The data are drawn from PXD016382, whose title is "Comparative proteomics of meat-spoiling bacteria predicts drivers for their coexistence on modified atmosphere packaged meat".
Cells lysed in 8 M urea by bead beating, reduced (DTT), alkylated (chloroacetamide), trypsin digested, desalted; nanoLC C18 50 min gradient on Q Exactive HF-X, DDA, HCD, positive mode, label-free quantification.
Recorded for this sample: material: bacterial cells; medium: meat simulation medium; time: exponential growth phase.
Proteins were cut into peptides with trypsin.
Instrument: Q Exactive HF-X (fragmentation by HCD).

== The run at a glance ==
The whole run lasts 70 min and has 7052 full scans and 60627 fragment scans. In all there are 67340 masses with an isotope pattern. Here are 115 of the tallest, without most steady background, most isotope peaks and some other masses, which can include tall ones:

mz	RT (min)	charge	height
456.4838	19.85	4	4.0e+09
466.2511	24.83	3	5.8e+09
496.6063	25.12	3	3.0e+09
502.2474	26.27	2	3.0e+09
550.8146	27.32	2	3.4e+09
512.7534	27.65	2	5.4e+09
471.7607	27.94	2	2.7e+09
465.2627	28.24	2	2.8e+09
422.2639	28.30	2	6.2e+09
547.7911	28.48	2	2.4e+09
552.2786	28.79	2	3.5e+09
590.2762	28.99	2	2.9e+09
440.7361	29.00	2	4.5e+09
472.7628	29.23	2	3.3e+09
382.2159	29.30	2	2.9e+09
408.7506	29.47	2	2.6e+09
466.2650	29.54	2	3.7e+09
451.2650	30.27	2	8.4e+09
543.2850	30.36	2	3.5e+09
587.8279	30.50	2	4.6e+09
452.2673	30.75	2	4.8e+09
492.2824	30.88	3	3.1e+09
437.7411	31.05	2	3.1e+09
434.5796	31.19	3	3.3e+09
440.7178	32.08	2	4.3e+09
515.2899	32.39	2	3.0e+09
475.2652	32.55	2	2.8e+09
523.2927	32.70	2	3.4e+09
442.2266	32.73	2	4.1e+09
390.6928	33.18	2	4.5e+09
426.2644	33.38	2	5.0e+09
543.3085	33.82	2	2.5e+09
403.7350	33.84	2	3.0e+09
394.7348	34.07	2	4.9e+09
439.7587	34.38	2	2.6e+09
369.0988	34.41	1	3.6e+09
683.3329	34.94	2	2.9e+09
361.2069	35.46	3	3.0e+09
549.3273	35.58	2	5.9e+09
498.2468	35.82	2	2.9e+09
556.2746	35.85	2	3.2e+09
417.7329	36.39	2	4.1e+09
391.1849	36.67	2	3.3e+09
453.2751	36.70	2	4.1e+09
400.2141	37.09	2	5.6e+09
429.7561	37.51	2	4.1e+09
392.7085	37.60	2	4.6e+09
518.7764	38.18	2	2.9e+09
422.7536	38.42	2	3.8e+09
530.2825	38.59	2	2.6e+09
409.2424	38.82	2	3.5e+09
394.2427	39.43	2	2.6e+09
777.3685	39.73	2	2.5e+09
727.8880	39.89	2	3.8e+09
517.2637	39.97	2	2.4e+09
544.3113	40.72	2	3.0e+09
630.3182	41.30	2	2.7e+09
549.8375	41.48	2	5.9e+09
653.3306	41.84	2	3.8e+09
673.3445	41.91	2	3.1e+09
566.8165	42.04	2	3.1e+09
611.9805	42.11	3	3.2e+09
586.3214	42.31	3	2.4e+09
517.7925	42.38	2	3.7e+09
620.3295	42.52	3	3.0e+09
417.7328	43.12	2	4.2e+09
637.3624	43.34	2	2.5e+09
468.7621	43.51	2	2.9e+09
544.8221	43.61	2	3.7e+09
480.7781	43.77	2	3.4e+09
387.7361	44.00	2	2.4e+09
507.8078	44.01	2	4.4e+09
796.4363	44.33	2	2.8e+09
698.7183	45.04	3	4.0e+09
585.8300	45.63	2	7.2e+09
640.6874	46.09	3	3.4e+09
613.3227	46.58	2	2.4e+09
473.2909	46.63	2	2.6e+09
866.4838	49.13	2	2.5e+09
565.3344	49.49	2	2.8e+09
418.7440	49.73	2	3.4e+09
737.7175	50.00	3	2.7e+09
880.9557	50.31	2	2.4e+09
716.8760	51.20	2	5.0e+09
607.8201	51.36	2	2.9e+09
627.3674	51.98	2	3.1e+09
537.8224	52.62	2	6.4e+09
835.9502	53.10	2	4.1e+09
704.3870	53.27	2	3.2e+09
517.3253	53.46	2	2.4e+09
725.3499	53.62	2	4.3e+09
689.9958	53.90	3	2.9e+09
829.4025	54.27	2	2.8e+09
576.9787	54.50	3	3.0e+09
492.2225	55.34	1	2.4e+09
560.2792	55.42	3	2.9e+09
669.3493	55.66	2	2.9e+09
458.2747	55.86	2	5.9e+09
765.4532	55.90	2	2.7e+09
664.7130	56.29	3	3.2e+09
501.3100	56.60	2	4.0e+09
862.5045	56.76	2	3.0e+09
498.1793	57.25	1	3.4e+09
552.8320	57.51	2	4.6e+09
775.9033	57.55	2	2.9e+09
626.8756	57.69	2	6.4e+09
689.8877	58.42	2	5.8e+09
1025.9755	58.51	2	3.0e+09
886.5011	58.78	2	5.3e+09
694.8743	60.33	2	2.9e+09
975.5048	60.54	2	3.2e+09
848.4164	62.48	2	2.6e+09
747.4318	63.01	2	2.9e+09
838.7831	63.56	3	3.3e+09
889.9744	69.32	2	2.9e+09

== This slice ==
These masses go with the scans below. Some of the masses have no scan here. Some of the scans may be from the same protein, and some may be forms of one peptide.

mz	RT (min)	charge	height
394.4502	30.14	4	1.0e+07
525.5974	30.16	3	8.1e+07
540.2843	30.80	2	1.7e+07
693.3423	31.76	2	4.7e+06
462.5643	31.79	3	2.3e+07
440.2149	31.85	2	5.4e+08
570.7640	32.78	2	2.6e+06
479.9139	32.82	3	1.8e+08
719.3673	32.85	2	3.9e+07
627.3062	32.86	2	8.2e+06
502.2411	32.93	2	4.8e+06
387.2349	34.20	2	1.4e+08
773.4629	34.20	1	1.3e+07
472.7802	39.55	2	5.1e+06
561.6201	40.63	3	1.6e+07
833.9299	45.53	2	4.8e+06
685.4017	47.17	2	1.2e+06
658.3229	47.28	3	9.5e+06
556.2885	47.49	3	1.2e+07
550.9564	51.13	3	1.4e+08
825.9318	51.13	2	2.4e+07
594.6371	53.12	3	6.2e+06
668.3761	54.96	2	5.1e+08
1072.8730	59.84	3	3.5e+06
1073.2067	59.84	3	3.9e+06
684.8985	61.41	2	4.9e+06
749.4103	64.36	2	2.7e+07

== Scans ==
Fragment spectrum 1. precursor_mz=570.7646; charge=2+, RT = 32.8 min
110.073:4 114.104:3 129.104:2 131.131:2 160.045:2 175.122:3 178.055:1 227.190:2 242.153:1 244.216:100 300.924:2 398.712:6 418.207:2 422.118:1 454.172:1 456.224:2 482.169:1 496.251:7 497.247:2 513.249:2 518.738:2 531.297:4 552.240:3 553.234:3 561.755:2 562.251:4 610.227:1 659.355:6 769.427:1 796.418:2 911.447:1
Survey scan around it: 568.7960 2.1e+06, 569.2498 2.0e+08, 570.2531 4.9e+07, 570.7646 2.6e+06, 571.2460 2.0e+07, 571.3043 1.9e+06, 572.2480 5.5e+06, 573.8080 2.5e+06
Assignments:
175.122  y1
418.207  y3
531.297  y4
659.355  y5
796.418  y6
398.712  y6²⁺
911.447  y7
456.224  y7²⁺
513.249  y8²⁺
482.169  b4
610.227  b5
454.172  a4
561.755  precursor-H2O²⁺
562.251  precursor-NH3²⁺
110.073  imm. H
Assignment: DNDHQINER
Estimated confidence: high, 99%
Close rivals: nothing close

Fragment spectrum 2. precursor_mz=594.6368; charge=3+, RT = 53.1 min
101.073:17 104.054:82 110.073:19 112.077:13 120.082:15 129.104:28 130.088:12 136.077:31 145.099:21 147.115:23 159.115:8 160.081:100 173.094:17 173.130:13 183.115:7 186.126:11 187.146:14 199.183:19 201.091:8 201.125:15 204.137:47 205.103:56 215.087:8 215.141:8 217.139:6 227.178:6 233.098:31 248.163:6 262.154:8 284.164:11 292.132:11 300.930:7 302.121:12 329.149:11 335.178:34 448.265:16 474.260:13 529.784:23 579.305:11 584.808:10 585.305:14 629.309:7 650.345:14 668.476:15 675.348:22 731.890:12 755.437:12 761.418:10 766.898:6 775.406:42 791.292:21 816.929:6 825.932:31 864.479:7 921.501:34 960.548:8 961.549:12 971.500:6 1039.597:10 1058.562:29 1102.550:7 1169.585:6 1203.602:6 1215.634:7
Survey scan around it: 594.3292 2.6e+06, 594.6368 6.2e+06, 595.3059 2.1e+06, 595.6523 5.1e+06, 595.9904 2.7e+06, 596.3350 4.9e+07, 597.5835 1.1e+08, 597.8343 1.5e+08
Assignments:
147.115  y1
204.137  y2
335.178  y3
448.265  y4
579.305  y5
650.345  y6
864.479  y8
921.501  y9
1058.562  y10
529.784  y10²⁺
675.348  y12²⁺
731.890  y13²⁺
775.406  y14²⁺
825.932  y15²⁺
233.098  b2
1203.602  b11
129.104  y1-H2O
130.088  y1-NH3
186.126  y2-H2O
1169.585  y11-NH3
584.808  y11-H2O²⁺
585.305  y11-NH3²⁺
766.898  y14-NH3²⁺
816.929  y15-H2O²⁺
215.087  b2-H2O
302.121  b3-H2O
205.103  a2
173.130  SL-CO internal
183.115  SL-H2O internal
187.146  TL-CO internal
201.125  SL internal
215.141  TL internal
292.132  YQ internal
101.073  imm. Q
104.054  imm. M
110.073  imm. H
136.077  imm. Y
Assignment: MTSLYQHGTLAMLMGK
Estimated confidence: high, 99%
Close rivals: nothing close

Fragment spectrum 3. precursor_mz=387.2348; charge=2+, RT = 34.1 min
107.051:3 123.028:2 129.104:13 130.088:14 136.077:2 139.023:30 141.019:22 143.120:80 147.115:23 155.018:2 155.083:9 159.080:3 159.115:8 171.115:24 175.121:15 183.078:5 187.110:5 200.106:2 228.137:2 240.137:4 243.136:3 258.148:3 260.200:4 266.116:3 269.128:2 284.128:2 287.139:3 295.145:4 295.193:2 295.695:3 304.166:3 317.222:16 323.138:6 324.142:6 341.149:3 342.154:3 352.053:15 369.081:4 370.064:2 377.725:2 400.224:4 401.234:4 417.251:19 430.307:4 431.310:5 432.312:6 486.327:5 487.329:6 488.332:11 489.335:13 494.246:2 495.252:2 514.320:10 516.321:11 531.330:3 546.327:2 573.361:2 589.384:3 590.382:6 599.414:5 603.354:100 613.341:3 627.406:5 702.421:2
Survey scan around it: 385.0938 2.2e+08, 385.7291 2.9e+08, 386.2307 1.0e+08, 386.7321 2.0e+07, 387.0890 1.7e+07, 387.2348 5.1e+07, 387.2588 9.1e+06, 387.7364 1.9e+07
Assignments:
175.121  y1
304.166  y2
417.251  y3
516.321  y4
603.354  y5
702.421  y6
171.115  b2
258.148  b3
287.139  y2-NH3
400.224  y3-NH3
240.137  b3-H2O
143.120  a2
159.115  VS-CO internal
187.110  VS internal
243.136  LE internal
Assignment: AVSVLER
Estimated confidence: high, 99%
Close rivals: nothing close

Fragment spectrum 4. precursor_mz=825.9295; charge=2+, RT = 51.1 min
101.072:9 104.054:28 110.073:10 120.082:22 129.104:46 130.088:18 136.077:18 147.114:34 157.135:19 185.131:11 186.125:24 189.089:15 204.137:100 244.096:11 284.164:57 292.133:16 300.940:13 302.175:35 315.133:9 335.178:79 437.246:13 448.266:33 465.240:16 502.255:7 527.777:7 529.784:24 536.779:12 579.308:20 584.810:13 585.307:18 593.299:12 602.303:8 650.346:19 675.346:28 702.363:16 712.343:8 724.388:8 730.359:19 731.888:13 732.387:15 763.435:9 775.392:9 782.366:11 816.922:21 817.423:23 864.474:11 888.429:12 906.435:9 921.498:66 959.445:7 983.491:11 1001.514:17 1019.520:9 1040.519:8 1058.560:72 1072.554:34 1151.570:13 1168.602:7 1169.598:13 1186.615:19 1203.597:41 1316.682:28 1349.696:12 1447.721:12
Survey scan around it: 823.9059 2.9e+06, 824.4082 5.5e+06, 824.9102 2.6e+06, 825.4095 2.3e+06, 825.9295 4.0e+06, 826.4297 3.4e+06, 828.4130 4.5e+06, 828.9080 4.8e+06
Relative to scan 2, the neutral mass is about 131.04 Da lighter. Recurring here: scan 2's y5, y6, y8, y9, y10, y10²⁺, y12²⁺ and y13²⁺. Shifted by that mass: that scan's b11 to 1072.554 (b10 here).
Assignments:
147.114  y1
204.137  y2
335.178  y3
448.266  y4
579.308  y5
650.346  y6
763.435  y7
864.474  y8
921.498  y9
1058.560  y10
529.784  y10²⁺
1186.615  y11
1349.696  y12
675.346  y12²⁺
731.888  y13²⁺
189.089  b2
302.175  b3
465.240  b4
593.299  b5
730.359  b6
888.429  b8
1001.514  b9
1072.554  b10
536.779  b10²⁺
1203.597  b11
602.303  b11²⁺
1316.682  b12
1447.721  b13
129.104  y1-H2O
130.088  y1-NH3
186.125  y2-H2O
1168.602  y11-H2O
1169.598  y11-NH3
584.810  y11-H2O²⁺
585.307  y11-NH3²⁺
284.164  b3-H2O
712.343  b6-H2O
527.777  b10-H2O²⁺
437.246  a4
702.363  a6
816.922  precursor-H2O²⁺
817.423  precursor-NH3²⁺
157.135  LA-CO internal
185.131  LA internal
292.133  YQ internal
101.072  imm. Q
104.054  imm. M
110.073  imm. H
136.077  imm. Y
732.387  y13²⁺ iso1
Assignment: TSLYQHGTLAMLMGK
Estimated confidence: high, 99%
Close rivals: nothing close

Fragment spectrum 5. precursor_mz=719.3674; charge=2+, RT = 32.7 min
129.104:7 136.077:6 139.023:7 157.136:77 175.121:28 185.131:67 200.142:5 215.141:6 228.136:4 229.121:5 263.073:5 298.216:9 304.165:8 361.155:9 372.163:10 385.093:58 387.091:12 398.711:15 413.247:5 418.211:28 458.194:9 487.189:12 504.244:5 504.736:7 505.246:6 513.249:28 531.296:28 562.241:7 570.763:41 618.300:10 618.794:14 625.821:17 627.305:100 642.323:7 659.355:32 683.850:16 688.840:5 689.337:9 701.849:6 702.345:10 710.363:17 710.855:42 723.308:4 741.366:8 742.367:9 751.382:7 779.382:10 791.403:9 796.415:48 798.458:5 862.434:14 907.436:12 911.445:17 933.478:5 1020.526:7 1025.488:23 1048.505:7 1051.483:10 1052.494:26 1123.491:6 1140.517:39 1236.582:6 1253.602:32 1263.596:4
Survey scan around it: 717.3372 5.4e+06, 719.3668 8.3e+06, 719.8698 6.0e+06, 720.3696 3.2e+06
Compared with scan 1, the neutral mass is about 297.21 Da heavier. Recurring here: scan 1's y1, y3, y4, y5, y6, y6²⁺, y7 and y8²⁺. Shifted by that mass: that scan's b4 to 779.382 (b7 here), b5 to 907.436 (b8 here).
Assignments:
175.121  y1
304.165  y2
418.211  y3
531.296  y4
659.355  y5
796.415  y6
398.711  y6²⁺
911.445  y7
1025.488  y8
513.249  y8²⁺
1140.517  y9
570.763  y9²⁺
1253.602  y10
627.305  y10²⁺
683.850  y11²⁺
185.131  b2
298.216  b3
413.247  b4
779.382  b7
907.436  b8
1020.526  b9
642.323  y5-NH3
504.244  y8-H2O²⁺
504.736  y8-NH3²⁺
1123.491  y9-NH3
1236.582  y10-NH3
618.300  y10-H2O²⁺
618.794  y10-NH3²⁺
157.136  a2
751.382  a7
710.363  precursor-H2O²⁺
710.855  precursor-NH3²⁺
200.142  IN-CO internal
228.136  IN internal
229.121  LD internal
458.194  LDND internal
Assignment: AILDNDHQINER
Estimated confidence: high, 99%
Close rivals: nothing close

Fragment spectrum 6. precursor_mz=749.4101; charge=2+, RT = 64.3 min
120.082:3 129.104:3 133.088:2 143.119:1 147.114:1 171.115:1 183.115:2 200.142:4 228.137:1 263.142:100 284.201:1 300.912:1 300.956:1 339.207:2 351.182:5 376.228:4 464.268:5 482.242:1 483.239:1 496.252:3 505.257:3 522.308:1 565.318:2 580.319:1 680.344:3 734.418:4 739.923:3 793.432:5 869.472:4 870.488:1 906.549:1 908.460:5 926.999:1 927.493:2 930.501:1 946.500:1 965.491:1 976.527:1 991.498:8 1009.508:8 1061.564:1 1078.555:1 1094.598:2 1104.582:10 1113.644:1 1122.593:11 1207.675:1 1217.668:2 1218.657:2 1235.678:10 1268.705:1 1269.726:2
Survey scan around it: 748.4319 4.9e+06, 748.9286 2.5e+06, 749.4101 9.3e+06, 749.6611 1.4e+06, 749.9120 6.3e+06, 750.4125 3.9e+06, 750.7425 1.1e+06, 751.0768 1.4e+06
Assignments:
263.142  y2
376.228  y3
351.182  b3
464.268  b4
565.318  b5
680.344  b6
793.432  b7
908.460  b8
1009.508  b9
505.257  b9²⁺
1122.593  b10
1235.678  b11
991.498  b9-H2O
496.252  b9-H2O²⁺
1104.582  b10-H2O
1217.668  b11-H2O
1218.657  b11-NH3
1094.598  a10
120.082  imm. F
Assignment: VNHITDLDTLLPF
Estimated confidence: high, 99%
Close rivals: nothing close

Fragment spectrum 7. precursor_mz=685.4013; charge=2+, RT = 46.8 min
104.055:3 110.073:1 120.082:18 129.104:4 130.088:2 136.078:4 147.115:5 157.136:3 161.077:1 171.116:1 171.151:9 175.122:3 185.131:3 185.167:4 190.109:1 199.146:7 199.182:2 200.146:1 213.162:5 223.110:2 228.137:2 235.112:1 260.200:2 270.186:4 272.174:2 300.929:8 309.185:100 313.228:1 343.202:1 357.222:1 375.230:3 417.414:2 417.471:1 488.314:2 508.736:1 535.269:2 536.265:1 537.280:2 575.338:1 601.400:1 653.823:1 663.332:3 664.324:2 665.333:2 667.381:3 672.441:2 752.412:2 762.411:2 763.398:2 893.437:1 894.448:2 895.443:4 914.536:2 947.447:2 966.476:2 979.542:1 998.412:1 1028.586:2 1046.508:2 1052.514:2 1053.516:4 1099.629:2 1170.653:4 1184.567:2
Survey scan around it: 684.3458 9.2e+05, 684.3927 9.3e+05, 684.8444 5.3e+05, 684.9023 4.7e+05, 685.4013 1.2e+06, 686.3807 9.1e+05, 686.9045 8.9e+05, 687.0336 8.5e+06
Assignments:
147.115  y1
260.200  y2
375.230  y3
488.314  y4
601.400  y5
672.441  y6
914.536  y8
1028.586  y9
1099.629  y10
1170.653  y11
199.146  b2
270.186  b3
129.104  y1-H2O
130.088  y1-NH3
357.222  y3-H2O
171.151  a2
Assignment: VVAANNQALLDLK as its M+1 isotope
Estimated confidence: fairly high, 90%
Close rivals: nothing close

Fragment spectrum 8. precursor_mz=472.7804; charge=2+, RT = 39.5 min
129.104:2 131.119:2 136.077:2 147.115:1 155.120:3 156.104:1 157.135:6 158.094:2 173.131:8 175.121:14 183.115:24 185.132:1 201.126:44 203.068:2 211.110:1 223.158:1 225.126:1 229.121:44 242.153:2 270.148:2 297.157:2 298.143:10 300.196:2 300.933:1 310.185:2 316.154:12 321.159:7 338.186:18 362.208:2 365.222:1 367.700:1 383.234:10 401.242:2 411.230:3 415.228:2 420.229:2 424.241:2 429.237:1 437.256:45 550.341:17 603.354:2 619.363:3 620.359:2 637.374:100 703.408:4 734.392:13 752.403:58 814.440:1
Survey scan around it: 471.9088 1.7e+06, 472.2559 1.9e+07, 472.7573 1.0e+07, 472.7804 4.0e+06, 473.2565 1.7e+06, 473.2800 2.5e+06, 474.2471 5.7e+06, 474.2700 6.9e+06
Assignments:
147.115  y1
362.208  y3
703.408  y6
242.153  b2
129.104  y1-H2O
814.440  y7-NH3
225.126  b2-NH3
Assignment: LQDILSQK
Estimated confidence: low, 45%
Close rivals: nothing close

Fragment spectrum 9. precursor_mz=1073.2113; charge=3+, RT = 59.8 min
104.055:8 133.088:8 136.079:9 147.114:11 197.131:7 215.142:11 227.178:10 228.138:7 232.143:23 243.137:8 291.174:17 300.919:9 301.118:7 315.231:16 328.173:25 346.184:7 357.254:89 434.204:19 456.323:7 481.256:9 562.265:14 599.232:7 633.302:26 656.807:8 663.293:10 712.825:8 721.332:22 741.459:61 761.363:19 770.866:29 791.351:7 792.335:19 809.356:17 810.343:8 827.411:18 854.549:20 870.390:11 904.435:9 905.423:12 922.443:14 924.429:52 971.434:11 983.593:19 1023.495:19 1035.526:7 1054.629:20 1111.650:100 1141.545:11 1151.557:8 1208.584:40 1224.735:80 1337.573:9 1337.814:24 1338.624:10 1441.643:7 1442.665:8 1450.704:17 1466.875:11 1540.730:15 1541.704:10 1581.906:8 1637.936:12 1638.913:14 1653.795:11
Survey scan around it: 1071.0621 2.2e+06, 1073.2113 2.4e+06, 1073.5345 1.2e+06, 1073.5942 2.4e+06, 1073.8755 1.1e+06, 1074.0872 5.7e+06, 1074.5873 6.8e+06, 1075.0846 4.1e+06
Assignments:
232.143  y2
434.204  y4
562.265  y5
633.302  y6
761.363  y7
924.429  y8
1023.495  y9
1151.557  y10
1208.584  y11
1450.704  y13
599.232  b6
870.390  b9
971.434  b10
1141.545  b12
656.807  b14²⁺
1441.643  b15
721.332  b15²⁺
1540.730  b16
770.866  b16²⁺
827.411  b17²⁺
712.825  b15-NH3²⁺
301.118  NGE internal
104.055  imm. M
136.079  imm. Y
Assignment: HGDTGMGTLTGLNGEVIILEGQVYQAQSDGR as its M+1 isotope
Estimated confidence: high, 99%
Close rivals: nothing close

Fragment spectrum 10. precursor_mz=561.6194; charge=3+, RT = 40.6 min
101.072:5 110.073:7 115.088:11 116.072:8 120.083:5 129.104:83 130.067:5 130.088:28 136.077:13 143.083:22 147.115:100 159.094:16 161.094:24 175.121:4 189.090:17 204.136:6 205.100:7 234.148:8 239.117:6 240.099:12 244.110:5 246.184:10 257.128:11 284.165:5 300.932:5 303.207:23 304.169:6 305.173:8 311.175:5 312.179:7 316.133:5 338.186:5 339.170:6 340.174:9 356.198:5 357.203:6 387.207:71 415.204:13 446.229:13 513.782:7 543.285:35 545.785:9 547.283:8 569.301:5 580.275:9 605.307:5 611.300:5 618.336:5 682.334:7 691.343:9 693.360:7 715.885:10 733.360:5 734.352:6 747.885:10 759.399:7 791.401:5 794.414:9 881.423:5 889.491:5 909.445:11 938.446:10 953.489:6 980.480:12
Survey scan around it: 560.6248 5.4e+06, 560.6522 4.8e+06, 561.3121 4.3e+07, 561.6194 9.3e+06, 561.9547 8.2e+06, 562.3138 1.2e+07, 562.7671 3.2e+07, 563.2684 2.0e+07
Compared with scan 4, the neutral mass is about 31.99 Da heavier. Recurring here: that scan's b2, y1 and y2. Shifted by that mass, divided by the ion's charge: that scan's y5 to 611.300, y6 to 682.334, y9 to 953.489, y10²⁺ to 545.785, y12²⁺ to 691.343.
Assignments:
147.115  y1
204.136  y2
611.300  y5
682.334  y6
953.489  y9
545.785  y10²⁺
691.343  y12²⁺
747.885  y13²⁺
791.401  y14²⁺
189.090  b2
129.104  y1-H2O
130.088  y1-NH3
618.336  y6-CH4SO
889.491  y9-CH4SO
513.782  y10-CH4SO²⁺
715.885  y13-CH4SO²⁺
759.399  y14-CH4SO²⁺
284.165  b3-H2O
161.094  a2
101.072  imm. Q
110.073  imm. H
136.077  imm. Y
Assignment: TSLYQHGTLAM[+15.9949]LM[+15.9949]GK
Estimated confidence: high, 99%
Close rivals: nothing close
Likely also present: AAADTLEFER (2+, m/z 561.78): b2 143.083, y1 175.121, b6 543.285, y6 794.414, y7 909.445, y8 980.480

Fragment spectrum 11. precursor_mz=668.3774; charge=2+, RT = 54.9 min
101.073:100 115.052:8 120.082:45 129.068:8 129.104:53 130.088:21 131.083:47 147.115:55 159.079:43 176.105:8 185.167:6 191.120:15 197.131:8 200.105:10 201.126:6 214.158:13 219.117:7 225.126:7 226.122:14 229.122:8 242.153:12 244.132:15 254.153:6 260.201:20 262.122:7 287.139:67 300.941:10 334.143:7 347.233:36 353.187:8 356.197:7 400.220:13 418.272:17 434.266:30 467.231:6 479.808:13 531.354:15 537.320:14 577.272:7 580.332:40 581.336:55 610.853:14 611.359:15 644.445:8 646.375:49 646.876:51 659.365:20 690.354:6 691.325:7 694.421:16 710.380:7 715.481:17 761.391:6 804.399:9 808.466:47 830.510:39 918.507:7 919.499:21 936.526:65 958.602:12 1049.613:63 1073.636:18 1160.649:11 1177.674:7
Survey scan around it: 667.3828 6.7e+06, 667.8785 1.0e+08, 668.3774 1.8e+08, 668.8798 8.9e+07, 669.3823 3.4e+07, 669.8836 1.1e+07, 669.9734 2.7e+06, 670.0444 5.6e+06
Assignments:
147.115  y1
260.201  y2
347.233  y3
434.266  y4
581.336  y5
694.421  y6
808.466  y7
936.526  y8
1049.613  y9
1177.674  y10
159.079  b2
287.139  b3
400.220  b4
129.104  y1-H2O
130.088  y1-NH3
919.499  y8-NH3
1160.649  y10-NH3
580.332  y10-H2O²⁺
131.083  a2
659.365  precursor-H2O²⁺
200.105  AQ internal
201.126  SI internal
214.158  QL-CO internal
242.153  QL internal
356.197  LQN internal
101.073  imm. Q
120.082  imm. F
Assignment: SAQLQNIFSSIK
Estimated confidence: high, 99%
Close rivals: nothing close

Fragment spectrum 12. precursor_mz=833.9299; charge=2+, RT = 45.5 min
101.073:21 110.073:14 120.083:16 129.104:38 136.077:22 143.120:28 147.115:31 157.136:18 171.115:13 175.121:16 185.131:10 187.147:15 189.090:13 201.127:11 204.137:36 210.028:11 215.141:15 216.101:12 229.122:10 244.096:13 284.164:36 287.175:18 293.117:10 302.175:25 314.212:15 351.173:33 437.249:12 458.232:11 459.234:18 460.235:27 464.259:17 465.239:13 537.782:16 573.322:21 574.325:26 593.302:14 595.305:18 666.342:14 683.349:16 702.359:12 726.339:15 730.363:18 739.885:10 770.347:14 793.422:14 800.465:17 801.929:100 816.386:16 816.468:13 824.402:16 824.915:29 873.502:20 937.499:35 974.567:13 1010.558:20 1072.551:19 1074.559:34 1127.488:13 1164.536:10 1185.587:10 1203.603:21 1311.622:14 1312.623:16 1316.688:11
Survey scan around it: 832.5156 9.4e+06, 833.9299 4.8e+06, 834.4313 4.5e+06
Compared with scan 10, the neutral mass is about 15.99 Da lighter. The peaks in common include scan 10's b2, y1 and y2. Moved by the same mass, divided by the ion's charge: that scan's y5 to 595.305, y6 to 666.342, y9 to 937.499, y10²⁺ to 537.782, y12²⁺ to 683.349.
Assignments:
147.115  y1
204.137  y2
351.173  y3
464.259  y4
595.305  y5
666.342  y6
937.499  y9
1074.559  y10
537.782  y10²⁺
683.349  y12²⁺
739.885  y13²⁺
189.090  b2
302.175  b3
465.239  b4
593.302  b5
730.363  b6
1072.551  b10
1203.603  b11
1316.688  b12
129.104  y1-H2O
287.175  y3-CH4SO
873.502  y9-CH4SO
1010.558  y10-CH4SO
284.164  b3-H2O
770.347  b7-NH3
1185.587  b11-H2O
437.249  a4
801.929  precursor-CH4SO²⁺
824.915  precursor-H2O²⁺
157.136  LA-CO internal
185.131  LA internal
187.147  TL-CO internal
201.127  SL internal
215.141  TL internal
101.073  imm. Q
110.073  imm. H
136.077  imm. Y
Assignment: TSLYQHGTLAMLM[+15.9949]GK
Estimated confidence: high, 99%
Close rivals: nothing close

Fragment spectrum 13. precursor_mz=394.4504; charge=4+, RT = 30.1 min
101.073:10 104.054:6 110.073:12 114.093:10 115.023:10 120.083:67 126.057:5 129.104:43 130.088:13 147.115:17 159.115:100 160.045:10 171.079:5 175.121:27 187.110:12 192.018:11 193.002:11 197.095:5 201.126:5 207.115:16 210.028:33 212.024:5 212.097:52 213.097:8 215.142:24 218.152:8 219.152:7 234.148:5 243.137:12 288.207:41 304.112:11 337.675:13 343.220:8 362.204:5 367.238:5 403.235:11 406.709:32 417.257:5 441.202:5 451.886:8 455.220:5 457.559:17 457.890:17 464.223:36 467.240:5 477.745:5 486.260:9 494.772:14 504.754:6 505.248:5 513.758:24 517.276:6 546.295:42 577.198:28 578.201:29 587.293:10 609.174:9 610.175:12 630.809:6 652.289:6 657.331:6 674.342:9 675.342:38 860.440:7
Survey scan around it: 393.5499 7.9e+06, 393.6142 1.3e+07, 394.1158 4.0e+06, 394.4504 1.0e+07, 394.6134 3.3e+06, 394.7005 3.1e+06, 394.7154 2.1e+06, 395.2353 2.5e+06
Assignments:
147.115  y1
218.152  y2
406.709  y7²⁺
464.223  y8²⁺
513.758  y9²⁺
587.293  y10²⁺
630.809  y11²⁺
187.110  b2
129.104  y1-H2O
130.088  y1-NH3
201.126  y2-NH3
455.220  y8-H2O²⁺
504.754  y9-H2O²⁺
505.248  y9-NH3²⁺
159.115  a2
101.073  imm. Q
110.073  imm. H
120.083  imm. F
Assignment: SVQSFVDHDREGAK
Estimated confidence: high, 99%
Close rivals: nothing close

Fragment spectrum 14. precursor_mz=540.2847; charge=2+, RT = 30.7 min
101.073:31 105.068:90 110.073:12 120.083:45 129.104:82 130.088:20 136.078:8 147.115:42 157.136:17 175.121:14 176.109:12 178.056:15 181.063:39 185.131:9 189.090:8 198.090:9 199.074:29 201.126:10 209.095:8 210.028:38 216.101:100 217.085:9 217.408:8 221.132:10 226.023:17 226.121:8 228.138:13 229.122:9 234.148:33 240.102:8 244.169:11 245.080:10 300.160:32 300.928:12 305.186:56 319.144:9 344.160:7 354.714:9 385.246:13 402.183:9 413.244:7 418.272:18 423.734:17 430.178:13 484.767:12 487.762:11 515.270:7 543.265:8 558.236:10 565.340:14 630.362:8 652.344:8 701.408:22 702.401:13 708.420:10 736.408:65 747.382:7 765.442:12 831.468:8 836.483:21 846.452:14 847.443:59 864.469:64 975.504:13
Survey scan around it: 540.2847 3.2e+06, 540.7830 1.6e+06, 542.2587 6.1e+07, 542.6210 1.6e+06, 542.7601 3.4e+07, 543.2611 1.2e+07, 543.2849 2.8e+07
Assignments:
147.115  y1
234.148  y2
305.186  y3
418.272  y4
565.340  y5
736.408  y7
864.469  y8
216.101  b2
344.160  b3
129.104  y1-H2O
130.088  y1-NH3
846.452  y8-H2O
847.443  y8-NH3
423.734  y8-H2O²⁺
975.504  y9-NH3
487.762  y9-H2O²⁺
198.090  b2-H2O
199.074  b2-NH3
157.136  IA-CO internal
185.131  IA internal
319.144  GNF internal
101.073  imm. Q
120.083  imm. F
Assignment: SQQGNFIASK
Estimated confidence: high, 99%
Close rivals: nothing close

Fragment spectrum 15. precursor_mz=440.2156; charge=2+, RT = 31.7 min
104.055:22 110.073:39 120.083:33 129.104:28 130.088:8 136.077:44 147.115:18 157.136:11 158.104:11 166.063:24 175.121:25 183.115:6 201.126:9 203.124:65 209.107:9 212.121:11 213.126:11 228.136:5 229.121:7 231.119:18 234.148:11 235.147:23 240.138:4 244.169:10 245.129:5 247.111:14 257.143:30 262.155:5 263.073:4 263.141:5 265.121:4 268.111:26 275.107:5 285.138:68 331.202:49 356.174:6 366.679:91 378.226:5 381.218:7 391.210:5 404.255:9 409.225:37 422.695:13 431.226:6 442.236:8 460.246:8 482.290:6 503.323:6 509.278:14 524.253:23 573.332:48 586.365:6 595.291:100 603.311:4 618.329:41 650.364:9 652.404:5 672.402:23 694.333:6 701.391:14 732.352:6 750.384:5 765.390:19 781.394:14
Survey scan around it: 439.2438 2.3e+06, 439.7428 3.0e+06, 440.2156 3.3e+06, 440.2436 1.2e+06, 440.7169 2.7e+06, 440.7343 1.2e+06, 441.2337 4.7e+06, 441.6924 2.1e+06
Assignments:
175.121  y1
262.155  y2
409.225  y3
524.253  y4
595.291  y5
732.352  y6
366.679  y6²⁺
285.138  b2
356.174  b3
245.129  y2-NH3
391.210  y3-H2O
257.143  a2
110.073  imm. H
120.083  imm. F
Assignment: FHADFSR
Estimated confidence: high, 99%
Close rivals: nothing close
Likely also present: IDM[+15.9949]VGISK (2+, m/z 439.74): y1 147.115, b2 229.121, y2 234.148, y4 404.255, y5 503.323, y6 650.364, y7 765.390

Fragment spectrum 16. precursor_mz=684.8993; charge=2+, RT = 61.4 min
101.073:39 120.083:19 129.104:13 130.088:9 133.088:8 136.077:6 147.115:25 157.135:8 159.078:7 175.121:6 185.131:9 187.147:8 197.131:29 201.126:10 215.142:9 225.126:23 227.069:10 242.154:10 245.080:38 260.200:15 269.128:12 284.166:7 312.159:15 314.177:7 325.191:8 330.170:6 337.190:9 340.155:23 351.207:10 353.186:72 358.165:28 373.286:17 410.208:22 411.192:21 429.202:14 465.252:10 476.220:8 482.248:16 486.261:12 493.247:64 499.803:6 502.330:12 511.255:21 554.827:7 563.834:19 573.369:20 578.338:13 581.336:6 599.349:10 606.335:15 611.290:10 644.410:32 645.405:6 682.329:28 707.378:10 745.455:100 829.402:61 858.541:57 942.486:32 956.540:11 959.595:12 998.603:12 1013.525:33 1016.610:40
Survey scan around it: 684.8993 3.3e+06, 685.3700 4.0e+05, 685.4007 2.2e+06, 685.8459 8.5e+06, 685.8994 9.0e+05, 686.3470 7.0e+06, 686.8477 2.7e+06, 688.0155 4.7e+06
Assignments:
147.115  y1
260.200  y2
373.286  y3
502.330  y4
573.369  y5
644.410  y6
745.455  y7
858.541  y8
959.595  y9
1016.610  y10
225.126  b2
353.186  b3
410.208  b4
511.255  b5
129.104  y1-H2O
130.088  y1-NH3
998.603  y10-H2O
499.803  y10-H2O²⁺
563.834  y11-H2O²⁺
493.247  b5-H2O
606.335  b6-H2O
707.378  b7-H2O
197.131  a2
325.191  a3
159.078  GT internal
187.147  TI-CO internal
215.142  TI internal
242.154  LQ internal
314.177  AEL internal
101.073  imm. Q
Assignment: [-17.0265]-QLQGTITAAELLK
Estimated confidence: high, 99%
Close rivals: nothing close
Likely also present: EDIALFAEMGFK (2+, m/z 685.85): b2 245.080, y3 351.207, b3 358.165, b4 429.202, y4 482.248, y5 611.290, y6 682.329, y7 829.402, y8 942.486, y9 1013.525

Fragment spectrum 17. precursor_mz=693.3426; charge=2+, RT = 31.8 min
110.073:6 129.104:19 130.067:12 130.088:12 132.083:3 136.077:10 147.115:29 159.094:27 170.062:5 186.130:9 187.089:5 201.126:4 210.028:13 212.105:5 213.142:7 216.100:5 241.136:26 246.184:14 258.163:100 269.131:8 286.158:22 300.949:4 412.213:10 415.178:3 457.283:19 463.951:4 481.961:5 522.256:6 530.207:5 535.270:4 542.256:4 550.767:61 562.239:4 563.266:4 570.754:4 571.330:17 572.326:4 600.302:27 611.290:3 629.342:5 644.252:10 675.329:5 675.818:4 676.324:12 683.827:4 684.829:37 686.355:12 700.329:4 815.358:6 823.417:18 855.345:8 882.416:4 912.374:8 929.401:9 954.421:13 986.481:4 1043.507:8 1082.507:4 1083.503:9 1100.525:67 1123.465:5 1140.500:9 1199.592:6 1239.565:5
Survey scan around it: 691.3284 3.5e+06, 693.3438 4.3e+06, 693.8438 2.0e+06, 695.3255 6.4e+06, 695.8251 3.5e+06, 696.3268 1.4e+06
Assignments:
147.115  y1
246.184  y2
457.283  y4
571.330  y5
686.355  y6
823.417  y7
412.213  y7²⁺
986.481  y8
1043.507  y9
522.256  y9²⁺
1100.525  y10
550.767  y10²⁺
1199.592  y11
600.302  y11²⁺
286.158  b2
563.266  b5
700.329  b6
815.358  b7
929.401  b8
1140.500  b10
570.754  b10²⁺
1239.565  b11
129.104  y1-H2O
130.088  y1-NH3
1082.507  y10-H2O
1083.503  y10-NH3
542.256  y10-NH3²⁺
912.374  b8-NH3
1123.465  b10-NH3
562.239  b10-NH3²⁺
258.163  a2
535.270  a5
684.829  precursor-NH3²⁺
212.105  NP internal
415.178  GGYH internal
530.207  YHDN internal
110.073  imm. H
136.077  imm. Y
159.094  imm. W
Assignment: WVGGYHDNPNVK
Estimated confidence: high, 99%
Close rivals: nothing close

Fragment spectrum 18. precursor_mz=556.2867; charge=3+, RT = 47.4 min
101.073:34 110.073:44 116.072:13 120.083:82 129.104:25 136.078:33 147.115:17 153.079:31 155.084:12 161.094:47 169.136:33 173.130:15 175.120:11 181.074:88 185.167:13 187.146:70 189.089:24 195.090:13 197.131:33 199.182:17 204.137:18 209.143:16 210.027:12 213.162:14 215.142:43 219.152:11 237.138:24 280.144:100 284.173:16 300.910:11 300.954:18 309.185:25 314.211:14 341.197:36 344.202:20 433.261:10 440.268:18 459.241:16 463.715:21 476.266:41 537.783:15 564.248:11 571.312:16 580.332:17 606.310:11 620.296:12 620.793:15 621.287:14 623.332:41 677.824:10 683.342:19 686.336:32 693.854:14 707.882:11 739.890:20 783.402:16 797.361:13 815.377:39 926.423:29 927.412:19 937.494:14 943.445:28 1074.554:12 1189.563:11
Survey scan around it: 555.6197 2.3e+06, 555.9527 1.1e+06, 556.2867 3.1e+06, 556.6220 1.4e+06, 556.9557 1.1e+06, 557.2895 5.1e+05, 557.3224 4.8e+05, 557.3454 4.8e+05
Same neutral mass as scan 12, at another charge, but 2 min later. A modification may sit on another residue here, which would move the fragments between the two sites. Recurring here: scan 12's b2, y1, y2, y9, y10, y10²⁺, y12²⁺ and y13²⁺.
Assignments:
147.115  y1
204.137  y2
937.494  y9
1074.554  y10
537.783  y10²⁺
683.342  y12²⁺
739.890  y13²⁺
783.402  y14²⁺
189.089  b2
129.104  y1-H2O
707.882  y13-CH4SO²⁺
161.094  a2
101.073  imm. Q
110.073  imm. H
136.078  imm. Y
Assignment: TSLYQHGTLAM[+15.9949]LMGK
Estimated confidence: low, 55%
Close rivals: TSLYQHGTLAMLM[+15.9949]GK, low, 45%

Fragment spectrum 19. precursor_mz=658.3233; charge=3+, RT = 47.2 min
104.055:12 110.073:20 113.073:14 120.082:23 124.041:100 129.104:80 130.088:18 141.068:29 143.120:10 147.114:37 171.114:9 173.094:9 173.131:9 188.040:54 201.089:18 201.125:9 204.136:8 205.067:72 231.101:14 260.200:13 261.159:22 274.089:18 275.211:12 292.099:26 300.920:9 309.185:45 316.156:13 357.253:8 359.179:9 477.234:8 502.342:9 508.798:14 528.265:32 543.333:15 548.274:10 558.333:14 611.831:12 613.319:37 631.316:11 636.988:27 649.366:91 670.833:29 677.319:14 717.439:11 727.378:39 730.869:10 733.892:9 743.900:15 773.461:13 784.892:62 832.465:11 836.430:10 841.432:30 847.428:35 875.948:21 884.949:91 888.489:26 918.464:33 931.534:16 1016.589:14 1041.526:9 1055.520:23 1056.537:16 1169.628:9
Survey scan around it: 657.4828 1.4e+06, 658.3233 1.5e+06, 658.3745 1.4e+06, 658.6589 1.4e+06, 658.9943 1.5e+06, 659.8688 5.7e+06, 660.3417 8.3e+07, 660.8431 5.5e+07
Assignments:
147.114  y1
204.136  y2
261.159  y3
477.234  y5
548.274  y6
677.319  y7
847.428  y9
918.464  y10
1055.520  y11
528.265  y11²⁺
613.319  y13²⁺
670.833  y14²⁺
727.378  y15²⁺
784.892  y16²⁺
841.432  y17²⁺
884.949  y18²⁺
205.067  b2
292.099  b3
129.104  y1-H2O
130.088  y1-NH3
875.948  y18-H2O²⁺
141.068  b2-CH4SO
274.089  b3-H2O
636.988  precursor-CH4SO³⁺
143.120  GL-CO internal
171.114  GL internal
173.094  EA-CO internal
173.131  SL-CO internal
201.089  EA internal
201.125  SL internal
316.156  SLD internal
104.055  imm. M
110.073  imm. H
Assignment: GM[+15.9949]SLDLDGLHAGIEASEGGK
Estimated confidence: medium, 70%
Close rivals: GM[+15.9949]SLDIDGLHAGIEASEGGK, very low, 30%

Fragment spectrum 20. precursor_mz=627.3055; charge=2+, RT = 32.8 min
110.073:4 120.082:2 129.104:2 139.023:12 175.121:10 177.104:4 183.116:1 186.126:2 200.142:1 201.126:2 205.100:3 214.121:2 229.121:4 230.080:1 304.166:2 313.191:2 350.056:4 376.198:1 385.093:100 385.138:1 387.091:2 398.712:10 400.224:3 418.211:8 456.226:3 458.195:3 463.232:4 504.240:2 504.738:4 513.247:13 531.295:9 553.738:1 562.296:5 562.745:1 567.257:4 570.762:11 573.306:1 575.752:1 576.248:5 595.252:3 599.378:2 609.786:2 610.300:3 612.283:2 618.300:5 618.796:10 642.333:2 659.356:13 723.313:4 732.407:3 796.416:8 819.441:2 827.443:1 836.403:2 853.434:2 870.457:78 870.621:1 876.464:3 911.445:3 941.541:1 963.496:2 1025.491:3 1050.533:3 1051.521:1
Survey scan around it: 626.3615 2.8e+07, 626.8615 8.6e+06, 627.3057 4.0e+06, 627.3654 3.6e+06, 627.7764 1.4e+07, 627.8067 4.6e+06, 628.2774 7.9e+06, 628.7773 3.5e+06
Against scan 1, this peptide measures about 113.08 Da heavier. The peaks in common include scan 1's y3, y4, y5, y6, y6²⁺, y7, y7²⁺ and y8²⁺. Moved by the same mass: scan 1's b4 to 595.252 (b5 here), b5 to 723.313 (b6 here).
Assignments:
175.121  y1
304.166  y2
418.211  y3
531.295  y4
659.356  y5
796.416  y6
398.712  y6²⁺
911.445  y7
456.226  y7²⁺
1025.491  y8
513.247  y8²⁺
570.762  y9²⁺
229.121  b2
458.195  b4
595.252  b5
723.313  b6
836.403  b7
642.333  y5-NH3
504.240  y8-H2O²⁺
504.738  y8-NH3²⁺
201.126  a2
567.257  a5
618.300  precursor-H2O²⁺
618.796  precursor-NH3²⁺
110.073  imm. H
Assignment: LDNDHQINER
Estimated confidence: high, 99%
Close rivals: nothing close

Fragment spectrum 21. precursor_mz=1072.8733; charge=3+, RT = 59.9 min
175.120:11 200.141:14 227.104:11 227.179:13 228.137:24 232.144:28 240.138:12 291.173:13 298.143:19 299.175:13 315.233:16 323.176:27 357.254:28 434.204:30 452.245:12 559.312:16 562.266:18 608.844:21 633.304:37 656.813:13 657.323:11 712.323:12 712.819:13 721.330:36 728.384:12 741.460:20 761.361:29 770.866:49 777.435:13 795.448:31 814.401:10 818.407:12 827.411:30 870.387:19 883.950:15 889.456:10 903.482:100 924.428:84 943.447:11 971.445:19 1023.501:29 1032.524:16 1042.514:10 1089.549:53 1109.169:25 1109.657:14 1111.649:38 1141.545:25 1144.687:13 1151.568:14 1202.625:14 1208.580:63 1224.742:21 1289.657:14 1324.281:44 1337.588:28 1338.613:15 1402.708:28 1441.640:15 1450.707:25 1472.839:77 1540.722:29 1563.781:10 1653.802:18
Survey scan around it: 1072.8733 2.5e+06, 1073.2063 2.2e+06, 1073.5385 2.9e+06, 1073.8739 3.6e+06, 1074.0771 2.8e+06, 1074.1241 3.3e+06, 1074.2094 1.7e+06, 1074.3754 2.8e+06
Assignments:
175.120  y1
232.144  y2
434.204  y4
562.266  y5
633.304  y6
761.361  y7
924.428  y8
1023.501  y9
1151.568  y10
1208.580  y11
1450.707  y13
1563.781  y14
870.387  b9
971.445  b10
1141.545  b12
656.813  b14²⁺
1441.640  b15
721.330  b15²⁺
1540.722  b16
770.866  b16²⁺
1653.802  b17
827.411  b17²⁺
883.950  b18²⁺
712.323  b15-H2O²⁺
712.819  b15-NH3²⁺
818.407  b17-H2O²⁺
200.141  LN-CO internal
227.179  II internal
228.137  LN internal
Assignment: HGDTGMGTLTGLNGEVIILEGQVYQAQSDGR
Estimated confidence: high, 99%
Close rivals: nothing close

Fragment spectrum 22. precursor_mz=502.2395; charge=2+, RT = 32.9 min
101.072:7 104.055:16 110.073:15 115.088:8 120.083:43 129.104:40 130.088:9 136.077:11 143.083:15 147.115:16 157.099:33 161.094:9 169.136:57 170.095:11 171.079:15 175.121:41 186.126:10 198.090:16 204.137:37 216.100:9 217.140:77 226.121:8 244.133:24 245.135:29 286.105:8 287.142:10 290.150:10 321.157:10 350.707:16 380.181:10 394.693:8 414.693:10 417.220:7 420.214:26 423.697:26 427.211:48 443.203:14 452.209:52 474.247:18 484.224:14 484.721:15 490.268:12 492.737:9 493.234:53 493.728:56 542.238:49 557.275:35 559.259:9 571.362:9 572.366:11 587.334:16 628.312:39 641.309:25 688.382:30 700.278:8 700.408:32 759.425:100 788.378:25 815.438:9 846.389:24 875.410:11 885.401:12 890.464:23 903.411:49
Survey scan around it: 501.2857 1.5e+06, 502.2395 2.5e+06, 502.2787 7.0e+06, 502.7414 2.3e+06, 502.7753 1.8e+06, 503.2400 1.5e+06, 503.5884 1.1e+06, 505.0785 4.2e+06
Assignments:
175.121  y1
290.150  y2
427.211  y3
542.238  y4
641.309  y5
321.157  y5²⁺
788.378  y6
394.693  y6²⁺
875.410  y7
216.100  b2
198.090  b2-H2O
559.259  b5-H2O
101.072  a1
493.234  precursor-H2O²⁺
493.728  precursor-NH3²⁺
110.073  imm. H
120.083  imm. F
Assignment: QSFVDHDR
Estimated confidence: high, 99%
Close rivals: nothing close

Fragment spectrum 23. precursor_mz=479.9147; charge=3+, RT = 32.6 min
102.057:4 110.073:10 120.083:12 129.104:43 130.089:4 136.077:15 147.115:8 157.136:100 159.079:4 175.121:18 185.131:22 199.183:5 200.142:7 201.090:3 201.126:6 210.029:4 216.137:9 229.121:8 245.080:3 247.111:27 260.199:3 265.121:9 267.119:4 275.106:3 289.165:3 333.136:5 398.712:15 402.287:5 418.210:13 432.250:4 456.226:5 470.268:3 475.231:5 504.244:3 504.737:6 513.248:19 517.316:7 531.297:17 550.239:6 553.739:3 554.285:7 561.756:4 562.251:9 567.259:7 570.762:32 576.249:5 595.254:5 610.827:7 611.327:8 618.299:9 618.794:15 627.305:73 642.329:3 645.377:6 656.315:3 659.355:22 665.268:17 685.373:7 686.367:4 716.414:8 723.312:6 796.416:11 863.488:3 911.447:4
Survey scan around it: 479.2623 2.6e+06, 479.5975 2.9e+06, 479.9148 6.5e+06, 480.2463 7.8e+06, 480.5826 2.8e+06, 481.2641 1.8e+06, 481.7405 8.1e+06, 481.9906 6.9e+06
Same neutral mass as scan 5, at another charge and at about the same time. Recurring here: that scan's y4, y5, y6, y6²⁺, y7, y8²⁺, y9²⁺ and y10²⁺.
Assignments:
175.121  y1
418.210  y3
531.297  y4
659.355  y5
796.416  y6
398.712  y6²⁺
911.447  y7
456.226  y7²⁺
513.248  y8²⁺
570.762  y9²⁺
627.305  y10²⁺
185.131  b2
642.329  y5-NH3
504.244  y8-H2O²⁺
504.737  y8-NH3²⁺
561.756  y9-H2O²⁺
562.251  y9-NH3²⁺
618.299  y10-H2O²⁺
618.794  y10-NH3²⁺
157.136  a2
201.126  LD-CO internal
229.121  LD internal
102.057  imm. E
110.073  imm. H
Assignment: AILDNDHQINER
Estimated confidence: high, 99%
Close rivals: nothing close

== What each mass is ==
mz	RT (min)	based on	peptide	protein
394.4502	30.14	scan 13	SVQSFVDHDREGAK	phoU
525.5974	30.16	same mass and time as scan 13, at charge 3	SVQSFVDHDREGAK	phoU
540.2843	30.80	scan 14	SQQGNFIASK	DNA/RNA non-specific endonuclease (A0AB35FXG8)
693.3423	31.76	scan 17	WVGGYHDNPNVK	DNA/RNA non-specific endonuclease (A0AB35FXG8)
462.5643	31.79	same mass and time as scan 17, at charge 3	WVGGYHDNPNVK	DNA/RNA non-specific endonuclease (A0AB35FXG8)
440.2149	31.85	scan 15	FHADFSR	budA
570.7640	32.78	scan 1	DNDHQINER	phoU
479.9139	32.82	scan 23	AILDNDHQINER	phoU
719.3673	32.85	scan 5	AILDNDHQINER	phoU
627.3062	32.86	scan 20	LDNDHQINER	phoU
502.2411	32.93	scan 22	QSFVDHDR	phoU
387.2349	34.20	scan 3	AVSVLER	phoU
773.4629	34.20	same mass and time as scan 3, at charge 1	AVSVLER	phoU
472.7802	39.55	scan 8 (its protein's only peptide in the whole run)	LQDILSQK (only a guess)	CopY/TcrY family copper transport repressor (A0AB35FX90), if the peptide is right (rests on one peptide)
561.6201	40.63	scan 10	TSLYQHGTLAM[+15.9949]LM[+15.9949]GK	budA
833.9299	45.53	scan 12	TSLYQHGTLAMLM[+15.9949]GK	budA
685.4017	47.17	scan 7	VVAANNQALLDLK as its M+1 isotope	DNA/RNA non-specific endonuclease (A0AB35FXG8)
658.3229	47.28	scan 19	GM[+15.9949]SLDLDGLHAGIEASEGGK (I or L uncertain)	budA
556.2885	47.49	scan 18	TSLYQHGTLAM[+15.9949]LMGK (site uncertain)	budA
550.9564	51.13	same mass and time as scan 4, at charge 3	TSLYQHGTLAMLMGK	budA
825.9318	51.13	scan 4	TSLYQHGTLAMLMGK	budA
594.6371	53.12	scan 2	MTSLYQHGTLAMLMGK	budA
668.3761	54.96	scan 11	SAQLQNIFSSIK	budA
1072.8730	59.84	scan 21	HGDTGMGTLTGLNGEVIILEGQVYQAQSDGR	budA
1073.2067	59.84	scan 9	HGDTGMGTLTGLNGEVIILEGQVYQAQSDGR as its M+1 isotope	budA
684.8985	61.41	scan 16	[-17.0265]-QLQGTITAAELLK	budA
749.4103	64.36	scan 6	VNHITDLDTLLPF	budA

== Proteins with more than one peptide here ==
- Scans 1, 3, 5, 13, 20, 22 and 23: 6 peptides of Phosphate-specific transport system accessory protein PhoU (phoU, A0AB35FY12). These scans cover residues 30-55 and 86-92 of its 224 residues.
- Scans 2, 4, 6, 9, 10, 11, 12, 15, 16, 18, 19 and 21: 8 peptides of Alpha-acetolactate decarboxylase (budA, A0AB35G0U2). These scans cover residues 1-73, 101-119 and 217-236 of its 237 residues.
- Scans 7, 14 and 17: 3 peptides of DNA/RNA non-specific endonuclease (KII88_02175, A0AB35FXG8). These scans cover residues 51-63, 115-124 and 157-168 of its 291 residues.